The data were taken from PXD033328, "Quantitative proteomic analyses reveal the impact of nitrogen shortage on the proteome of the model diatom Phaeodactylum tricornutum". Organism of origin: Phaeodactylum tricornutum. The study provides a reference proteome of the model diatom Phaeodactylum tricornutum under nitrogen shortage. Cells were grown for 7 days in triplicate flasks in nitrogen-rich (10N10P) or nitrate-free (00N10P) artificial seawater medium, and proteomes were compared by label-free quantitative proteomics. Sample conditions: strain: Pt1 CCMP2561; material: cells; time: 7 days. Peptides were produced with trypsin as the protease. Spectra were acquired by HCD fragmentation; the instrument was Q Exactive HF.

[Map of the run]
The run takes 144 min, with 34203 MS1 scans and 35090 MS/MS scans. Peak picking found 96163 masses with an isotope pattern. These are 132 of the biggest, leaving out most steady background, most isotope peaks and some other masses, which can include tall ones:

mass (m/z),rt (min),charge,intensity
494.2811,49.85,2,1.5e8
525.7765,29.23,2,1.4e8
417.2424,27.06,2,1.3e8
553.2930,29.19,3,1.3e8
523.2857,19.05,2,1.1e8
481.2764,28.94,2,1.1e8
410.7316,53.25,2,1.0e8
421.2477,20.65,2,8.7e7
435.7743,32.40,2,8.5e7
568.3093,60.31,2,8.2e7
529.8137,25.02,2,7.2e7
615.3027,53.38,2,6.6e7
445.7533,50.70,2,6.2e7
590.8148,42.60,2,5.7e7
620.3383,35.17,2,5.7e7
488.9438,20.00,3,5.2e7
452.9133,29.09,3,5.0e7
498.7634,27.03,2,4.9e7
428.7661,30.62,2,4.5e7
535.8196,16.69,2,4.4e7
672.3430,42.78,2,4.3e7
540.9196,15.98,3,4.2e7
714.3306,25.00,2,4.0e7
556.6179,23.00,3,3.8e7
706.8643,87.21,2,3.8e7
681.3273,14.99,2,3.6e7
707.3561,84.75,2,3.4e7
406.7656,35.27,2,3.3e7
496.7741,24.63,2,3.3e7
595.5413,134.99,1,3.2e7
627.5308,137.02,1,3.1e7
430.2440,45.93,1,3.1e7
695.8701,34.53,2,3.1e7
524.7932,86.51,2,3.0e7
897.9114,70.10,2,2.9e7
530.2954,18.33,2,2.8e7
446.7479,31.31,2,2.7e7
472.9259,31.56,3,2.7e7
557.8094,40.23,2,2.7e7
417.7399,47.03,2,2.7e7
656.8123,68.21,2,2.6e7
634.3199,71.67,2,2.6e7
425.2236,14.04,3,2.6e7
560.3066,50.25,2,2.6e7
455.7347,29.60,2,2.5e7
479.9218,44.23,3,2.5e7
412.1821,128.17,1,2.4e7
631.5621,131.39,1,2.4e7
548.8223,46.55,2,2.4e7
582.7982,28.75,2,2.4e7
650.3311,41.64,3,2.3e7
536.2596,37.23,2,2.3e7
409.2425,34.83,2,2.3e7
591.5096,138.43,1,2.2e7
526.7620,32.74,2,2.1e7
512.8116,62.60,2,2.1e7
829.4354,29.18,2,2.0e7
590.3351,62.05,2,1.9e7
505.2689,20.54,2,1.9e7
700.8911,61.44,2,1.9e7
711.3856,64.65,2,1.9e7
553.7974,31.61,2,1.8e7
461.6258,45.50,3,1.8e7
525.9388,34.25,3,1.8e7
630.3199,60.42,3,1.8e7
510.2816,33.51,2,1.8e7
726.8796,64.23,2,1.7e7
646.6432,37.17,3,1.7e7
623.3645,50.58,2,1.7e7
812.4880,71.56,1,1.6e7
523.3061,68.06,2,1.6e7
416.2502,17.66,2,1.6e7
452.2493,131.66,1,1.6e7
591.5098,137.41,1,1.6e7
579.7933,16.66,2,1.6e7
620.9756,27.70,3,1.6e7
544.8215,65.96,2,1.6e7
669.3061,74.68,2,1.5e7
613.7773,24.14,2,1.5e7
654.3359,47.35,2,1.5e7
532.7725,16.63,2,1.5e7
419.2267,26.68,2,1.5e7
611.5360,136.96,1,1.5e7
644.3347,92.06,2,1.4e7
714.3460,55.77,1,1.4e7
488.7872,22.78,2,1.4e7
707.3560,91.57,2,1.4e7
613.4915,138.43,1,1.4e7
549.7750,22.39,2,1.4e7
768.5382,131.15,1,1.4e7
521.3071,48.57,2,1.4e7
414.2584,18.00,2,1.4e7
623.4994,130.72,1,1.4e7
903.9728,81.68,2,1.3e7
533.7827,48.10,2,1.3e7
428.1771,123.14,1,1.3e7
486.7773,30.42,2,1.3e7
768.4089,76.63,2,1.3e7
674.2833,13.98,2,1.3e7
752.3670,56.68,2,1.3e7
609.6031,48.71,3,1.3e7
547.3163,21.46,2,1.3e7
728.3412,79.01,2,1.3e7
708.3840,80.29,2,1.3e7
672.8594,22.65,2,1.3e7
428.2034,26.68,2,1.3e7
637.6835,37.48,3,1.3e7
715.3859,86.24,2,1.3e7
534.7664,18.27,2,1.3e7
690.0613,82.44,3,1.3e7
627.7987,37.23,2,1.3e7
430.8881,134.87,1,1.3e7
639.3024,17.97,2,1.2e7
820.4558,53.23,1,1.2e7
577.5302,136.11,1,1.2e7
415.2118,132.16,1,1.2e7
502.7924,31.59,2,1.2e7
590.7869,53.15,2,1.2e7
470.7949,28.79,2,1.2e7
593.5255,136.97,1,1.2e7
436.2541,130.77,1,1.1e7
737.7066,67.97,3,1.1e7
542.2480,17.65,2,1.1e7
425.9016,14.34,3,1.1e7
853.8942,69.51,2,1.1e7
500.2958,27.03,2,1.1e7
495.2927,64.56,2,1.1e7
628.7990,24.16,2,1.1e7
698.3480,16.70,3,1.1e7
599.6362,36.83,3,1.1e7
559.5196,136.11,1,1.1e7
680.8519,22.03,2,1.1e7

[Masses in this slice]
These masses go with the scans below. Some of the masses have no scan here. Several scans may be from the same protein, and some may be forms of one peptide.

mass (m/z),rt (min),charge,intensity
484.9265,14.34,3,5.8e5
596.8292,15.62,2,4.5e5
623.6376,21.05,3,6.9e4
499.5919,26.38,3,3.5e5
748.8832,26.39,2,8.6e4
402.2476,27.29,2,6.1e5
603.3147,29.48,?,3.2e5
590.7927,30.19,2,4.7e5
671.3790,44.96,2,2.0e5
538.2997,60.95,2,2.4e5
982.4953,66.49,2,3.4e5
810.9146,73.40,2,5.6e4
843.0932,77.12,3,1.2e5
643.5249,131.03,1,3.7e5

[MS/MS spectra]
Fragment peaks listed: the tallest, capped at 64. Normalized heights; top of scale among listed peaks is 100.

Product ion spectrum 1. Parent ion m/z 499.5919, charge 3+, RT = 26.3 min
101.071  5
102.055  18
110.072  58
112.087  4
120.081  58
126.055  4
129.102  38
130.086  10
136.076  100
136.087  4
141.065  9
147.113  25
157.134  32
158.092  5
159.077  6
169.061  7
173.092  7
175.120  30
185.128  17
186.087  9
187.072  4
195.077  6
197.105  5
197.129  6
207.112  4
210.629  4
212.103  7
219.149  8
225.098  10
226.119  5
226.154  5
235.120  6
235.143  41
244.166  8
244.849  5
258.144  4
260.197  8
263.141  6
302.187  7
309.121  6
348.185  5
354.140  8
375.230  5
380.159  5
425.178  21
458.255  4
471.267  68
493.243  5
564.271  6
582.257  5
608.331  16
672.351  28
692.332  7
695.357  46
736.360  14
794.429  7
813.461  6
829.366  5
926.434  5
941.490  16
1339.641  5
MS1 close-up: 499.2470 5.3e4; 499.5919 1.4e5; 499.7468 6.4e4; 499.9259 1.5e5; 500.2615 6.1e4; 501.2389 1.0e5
Top hit: EGANAIFVSHPQAR
Posterior probability: 99%
Other candidates: none found
Peak assignments: 471.267 is y4, 110.072 is immonium H, 120.081 is immonium F, 695.357 is y6, 157.134 is int(AI-CO), 175.120 is y1, 425.178 is b5-H2O, 102.055 is a1, 185.128 is int(AI), 608.331 is y5, 941.490 is y8, 225.098 is int(SH), 186.087 is int(AN), 354.140 is b4-H2O, 794.429 is y7, 169.061 is b2-H2O, 235.120 is int(HP), 159.077 is a2, 226.119 is int(PQ), 101.071 is immonium Q, 348.185 is y6++, 197.105 is int(SH-CO), 158.092 is y1-NH3, 187.072 is b2, 112.087 is immonium R-NH3

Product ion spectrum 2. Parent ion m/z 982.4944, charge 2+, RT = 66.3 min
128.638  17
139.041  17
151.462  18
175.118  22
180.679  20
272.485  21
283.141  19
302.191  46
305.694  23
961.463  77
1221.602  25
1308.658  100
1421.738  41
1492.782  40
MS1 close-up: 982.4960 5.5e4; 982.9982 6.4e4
Top hit: AGNTGAALSFINESNSGVVR
Posterior probability: 90%
Other candidates: none found
Peak assignments: 1308.658 is y12, 961.463 is y9, 1421.738 is y13, 1492.782 is y14, 1221.602 is y11, 175.118 is y1

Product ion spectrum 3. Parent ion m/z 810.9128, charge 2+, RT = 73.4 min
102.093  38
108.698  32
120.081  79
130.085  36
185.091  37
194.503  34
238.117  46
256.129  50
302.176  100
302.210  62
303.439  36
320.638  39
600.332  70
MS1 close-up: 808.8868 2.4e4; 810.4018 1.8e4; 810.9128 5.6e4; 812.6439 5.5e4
Top hit: SPAM(ox)PFLPYPENLK via the M+1 peak
Posterior probability: 50%
Other candidates: none found
Peak assignments: 120.081 is immonium F, 600.332 is y5, 256.129 is b3, 238.117 is b3-H2O, 185.091 is b2, 130.085 is y1-NH3

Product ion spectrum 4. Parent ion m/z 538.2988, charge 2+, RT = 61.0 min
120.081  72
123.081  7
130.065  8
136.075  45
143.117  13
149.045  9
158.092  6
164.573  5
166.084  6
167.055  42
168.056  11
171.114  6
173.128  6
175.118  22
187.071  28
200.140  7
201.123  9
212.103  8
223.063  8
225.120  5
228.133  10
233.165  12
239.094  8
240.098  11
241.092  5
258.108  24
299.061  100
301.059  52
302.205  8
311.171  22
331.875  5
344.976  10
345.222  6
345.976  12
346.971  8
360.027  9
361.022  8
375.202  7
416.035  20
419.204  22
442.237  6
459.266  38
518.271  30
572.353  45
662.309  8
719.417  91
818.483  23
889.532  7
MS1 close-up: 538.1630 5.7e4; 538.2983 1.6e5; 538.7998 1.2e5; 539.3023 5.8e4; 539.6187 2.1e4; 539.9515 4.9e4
Top hit: EGAVFINLGR
Posterior probability: 99%
Other candidates: none found
Peak assignments: 719.417 is y6, 120.081 is immonium F, 572.353 is y5, 459.266 is y4, 187.071 is b2, 258.108 is b3, 818.483 is y7, 175.118 is y1, 143.117 is int(AV-CO), 240.098 is b3-H2O, 228.133 is int(IN), 375.202 is int(FIN), 200.140 is int(IN-CO), 889.532 is y8, 158.092 is y1-NH3, 171.114 is int(AV), 442.237 is y4-NH3, 345.222 is y3

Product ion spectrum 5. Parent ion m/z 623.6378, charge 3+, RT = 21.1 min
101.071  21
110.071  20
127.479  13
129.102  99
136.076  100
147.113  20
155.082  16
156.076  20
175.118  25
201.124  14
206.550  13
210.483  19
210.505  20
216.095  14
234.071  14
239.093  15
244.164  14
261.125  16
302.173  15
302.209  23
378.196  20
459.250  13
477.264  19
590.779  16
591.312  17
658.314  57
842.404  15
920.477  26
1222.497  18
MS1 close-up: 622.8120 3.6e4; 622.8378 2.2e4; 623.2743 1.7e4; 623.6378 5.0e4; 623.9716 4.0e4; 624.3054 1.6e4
Top hit: not identified

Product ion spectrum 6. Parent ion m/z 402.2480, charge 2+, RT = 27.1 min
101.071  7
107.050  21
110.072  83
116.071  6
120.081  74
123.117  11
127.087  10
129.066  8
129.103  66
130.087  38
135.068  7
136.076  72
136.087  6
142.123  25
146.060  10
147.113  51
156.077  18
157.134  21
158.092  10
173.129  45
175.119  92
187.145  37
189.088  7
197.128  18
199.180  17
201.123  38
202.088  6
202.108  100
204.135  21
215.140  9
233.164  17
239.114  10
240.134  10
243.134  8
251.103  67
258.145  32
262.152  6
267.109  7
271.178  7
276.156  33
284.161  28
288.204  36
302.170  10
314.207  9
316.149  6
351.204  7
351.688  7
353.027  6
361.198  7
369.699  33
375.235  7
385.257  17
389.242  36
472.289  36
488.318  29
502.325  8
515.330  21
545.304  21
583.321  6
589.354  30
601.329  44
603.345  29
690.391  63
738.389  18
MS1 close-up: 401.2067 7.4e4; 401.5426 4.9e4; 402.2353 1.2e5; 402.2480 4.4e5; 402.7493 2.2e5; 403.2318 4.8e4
Top hit: ITSILEK
Posterior probability: 99%
Other candidates: none found
Peak assignments: 129.103 is y1-H2O, 147.113 is y1, 130.087 is y1-NH3, 187.145 is a2, 389.242 is y3, 276.156 is y2, 258.145 is y2-H2O, 589.354 is y5, 284.161 is b3-H2O, 197.128 is b2-H2O, 302.170 is b3, 215.140 is b2, 314.207 is int(SIL), 502.325 is y4

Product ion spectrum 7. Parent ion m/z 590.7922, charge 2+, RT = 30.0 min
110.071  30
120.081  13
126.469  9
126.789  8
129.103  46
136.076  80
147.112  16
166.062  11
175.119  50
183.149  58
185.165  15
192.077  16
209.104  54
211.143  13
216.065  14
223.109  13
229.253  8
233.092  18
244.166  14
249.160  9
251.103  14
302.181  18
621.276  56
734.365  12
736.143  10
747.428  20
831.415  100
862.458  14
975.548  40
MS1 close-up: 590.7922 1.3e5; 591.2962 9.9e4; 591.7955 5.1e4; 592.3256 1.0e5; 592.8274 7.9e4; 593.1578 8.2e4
Top hit: YSVPIC(cam)TQGR
Posterior probability: 99%
Other candidates: none found
Peak assignments: 831.415 is y7, 136.076 is immonium Y, 183.149 is int(PI-CO), 621.276 is y5, 175.119 is y1, 233.092 is b2-H2O, 251.103 is b2, 211.143 is int(PI), 223.109 is a2, 734.365 is y6

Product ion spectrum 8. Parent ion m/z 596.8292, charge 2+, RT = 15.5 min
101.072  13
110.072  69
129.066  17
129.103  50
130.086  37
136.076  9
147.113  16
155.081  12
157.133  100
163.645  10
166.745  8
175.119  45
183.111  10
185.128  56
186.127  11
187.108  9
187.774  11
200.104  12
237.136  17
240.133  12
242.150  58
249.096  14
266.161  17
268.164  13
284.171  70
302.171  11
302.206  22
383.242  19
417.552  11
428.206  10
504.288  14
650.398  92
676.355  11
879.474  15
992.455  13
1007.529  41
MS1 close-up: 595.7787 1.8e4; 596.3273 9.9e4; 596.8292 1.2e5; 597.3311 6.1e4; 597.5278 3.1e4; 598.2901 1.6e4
Top hit: LAGADNPGIVHK via the M+1 peak
Posterior probability: 99%
Other candidates: none found
Peak assignments: 157.133 is a2, 650.398 is y6, 284.171 is y2, 110.072 is immonium H, 242.150 is b3, 185.128 is b2, 129.103 is y1-H2O, 1007.529 is y10, 130.086 is y1-NH3, 383.242 is y3, 266.161 is y2-H2O, 237.136 is int(VH), 129.066 is int(AG), 147.113 is y1, 879.474 is y8, 101.072 is int(AG-CO), 268.164 is int(PGI), 200.104 is int(AGA), 155.081 is int(PG)

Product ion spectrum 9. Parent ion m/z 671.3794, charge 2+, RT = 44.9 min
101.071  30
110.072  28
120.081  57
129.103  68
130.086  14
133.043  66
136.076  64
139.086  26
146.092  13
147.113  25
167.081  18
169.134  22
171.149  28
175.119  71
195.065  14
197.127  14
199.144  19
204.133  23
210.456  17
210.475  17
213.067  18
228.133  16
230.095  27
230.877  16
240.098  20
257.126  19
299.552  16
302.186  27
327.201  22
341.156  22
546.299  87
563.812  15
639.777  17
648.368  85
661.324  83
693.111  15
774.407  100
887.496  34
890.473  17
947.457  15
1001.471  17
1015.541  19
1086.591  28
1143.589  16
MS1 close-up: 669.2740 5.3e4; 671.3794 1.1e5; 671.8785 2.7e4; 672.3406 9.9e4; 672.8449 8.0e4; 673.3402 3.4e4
Top hit: VVQQILDVSNAR
Posterior probability: 99%
Other candidates: none found
Peak assignments: 774.407 is y7, 546.299 is y5, 661.324 is y6, 175.119 is y1, 887.496 is y8, 101.071 is immonium Q, 171.149 is a2, 327.201 is b3, 199.144 is b2, 1015.541 is y9

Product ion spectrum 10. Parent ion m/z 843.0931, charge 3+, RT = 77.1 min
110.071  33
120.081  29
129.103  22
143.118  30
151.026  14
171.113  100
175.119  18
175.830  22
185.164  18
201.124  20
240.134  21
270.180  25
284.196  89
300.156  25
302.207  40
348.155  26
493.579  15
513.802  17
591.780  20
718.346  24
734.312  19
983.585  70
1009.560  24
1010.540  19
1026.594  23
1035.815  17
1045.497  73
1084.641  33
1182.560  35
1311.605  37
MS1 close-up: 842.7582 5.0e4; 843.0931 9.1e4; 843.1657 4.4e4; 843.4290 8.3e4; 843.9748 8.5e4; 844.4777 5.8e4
Top hit: LGIVSDITGM(ox)VIEHGGNVGESQAAR via the M+1 peak
Posterior probability: 90%
Other candidates: none found
Peak assignments: 171.113 is b2, 284.196 is b3, 1045.497 is y11, 1311.605 is y13, 1182.560 is y12, 110.071 is immonium H, 143.118 is a2, 270.180 is int(GIV), 718.346 is y7, 591.780 is y12++, 175.119 is y1

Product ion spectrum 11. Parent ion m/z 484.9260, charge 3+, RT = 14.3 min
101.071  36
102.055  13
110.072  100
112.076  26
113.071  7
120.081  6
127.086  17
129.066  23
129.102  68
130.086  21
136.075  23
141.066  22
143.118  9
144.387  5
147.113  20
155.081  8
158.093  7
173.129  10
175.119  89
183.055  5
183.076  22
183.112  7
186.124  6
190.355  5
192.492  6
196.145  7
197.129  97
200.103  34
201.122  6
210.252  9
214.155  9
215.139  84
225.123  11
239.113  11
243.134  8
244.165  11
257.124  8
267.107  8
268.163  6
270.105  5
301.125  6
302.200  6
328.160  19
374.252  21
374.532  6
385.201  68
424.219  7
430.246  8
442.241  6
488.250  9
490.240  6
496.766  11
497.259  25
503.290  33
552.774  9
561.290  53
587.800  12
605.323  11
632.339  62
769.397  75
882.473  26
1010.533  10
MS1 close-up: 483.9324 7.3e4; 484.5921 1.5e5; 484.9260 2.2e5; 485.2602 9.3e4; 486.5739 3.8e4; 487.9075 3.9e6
Top hit: ELAQQIHEEAKR via the M+1 peak
Posterior probability: 99%
Other candidates: none found
Peak assignments: 110.072 is immonium H, 175.119 is y1, 215.139 is a2, 769.397 is y6, 385.201 is y6++, 632.339 is y5, 561.290 is y9-NH3++, 101.071 is immonium Q, 200.103 is int(AQ), 503.290 is y4, 882.473 is y7, 497.259 is y8-NH3++, 374.252 is y3, 328.160 is int(AQQ), 102.055 is a1, 225.123 is b2-H2O, 605.323 is y10++, 496.766 is y8-H2O++, 239.113 is int(HE-CO), 1010.533 is y8, 257.124 is int(QQ), 267.107 is int(HE), 243.134 is b2, 424.219 is b4-H2O, 158.093 is y1-NH3

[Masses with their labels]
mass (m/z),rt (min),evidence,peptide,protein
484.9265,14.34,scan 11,ELAQQIHEEAKR via the M+1 peak,RNA helicase (A0A8J9X0P2)
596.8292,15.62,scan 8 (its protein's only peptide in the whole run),LAGADNPGIVHK via the M+1 peak,ACT domain-containing protein (B7FXL0) (rests on one peptide)
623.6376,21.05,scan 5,no label,-
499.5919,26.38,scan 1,EGANAIFVSHPQAR,D-isomer specific 2-hydroxyacid dehydrogenase NAD-binding domain-containing protein (B7FTZ9)
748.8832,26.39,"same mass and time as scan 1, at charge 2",EGANAIFVSHPQAR,D-isomer specific 2-hydroxyacid dehydrogenase NAD-binding domain-containing protein (B7FTZ9)
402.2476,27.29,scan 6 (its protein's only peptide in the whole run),ITSILEK,GYF domain-containing protein (A0A8J9SV53) (rests on one peptide)
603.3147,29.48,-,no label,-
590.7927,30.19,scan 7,YSVPIC(cam)TQGR,RNA helicase (A0A8J9X0P2)
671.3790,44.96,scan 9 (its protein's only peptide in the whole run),VVQQILDVSNAR,Plastid lipid-associated protein/fibrillin conserved domain-containing protein (A0A8J9S633) (rests on one peptide)
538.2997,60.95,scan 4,EGAVFINLGR,D-isomer specific 2-hydroxyacid dehydrogenase NAD-binding domain-containing protein (B7FTZ9)
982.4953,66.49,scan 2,AGNTGAALSFINESNSGVVR,RNA helicase (A0A8J9X0P2)
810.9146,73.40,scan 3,SPAM(ox)PFLPYPENLK via the M+1 peak (only a guess),"Lhcr12, if the peptide is right"
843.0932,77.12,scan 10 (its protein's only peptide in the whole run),LGIVSDITGM(ox)VIEHGGNVGESQAAR via the M+1 peak,ACT domain-containing protein (B7FXL0) (rests on one peptide)
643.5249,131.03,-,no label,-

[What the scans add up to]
- Scans 1 and 4: 2 peptides of D-isomer specific 2-hydroxyacid dehydrogenase NAD-binding domain-containing protein (PHATRDRAFT_26077, B7FTZ9). These scans cover residues 130-143 and 313-322 of its 410 residues.
- Scans 2, 7 and 11: 3 peptides of RNA helicase (PTTT1_LOCUS12444, A0A8J9X0P2). These scans cover residues 88-97, 149-160 and 406-425 of its 489 residues.
- Scans 8 and 10: 2 peptides of ACT domain-containing protein (PHATRDRAFT_45408, B7FXL0). These scans cover residues 45-69 and 126-137 of its 220 residues.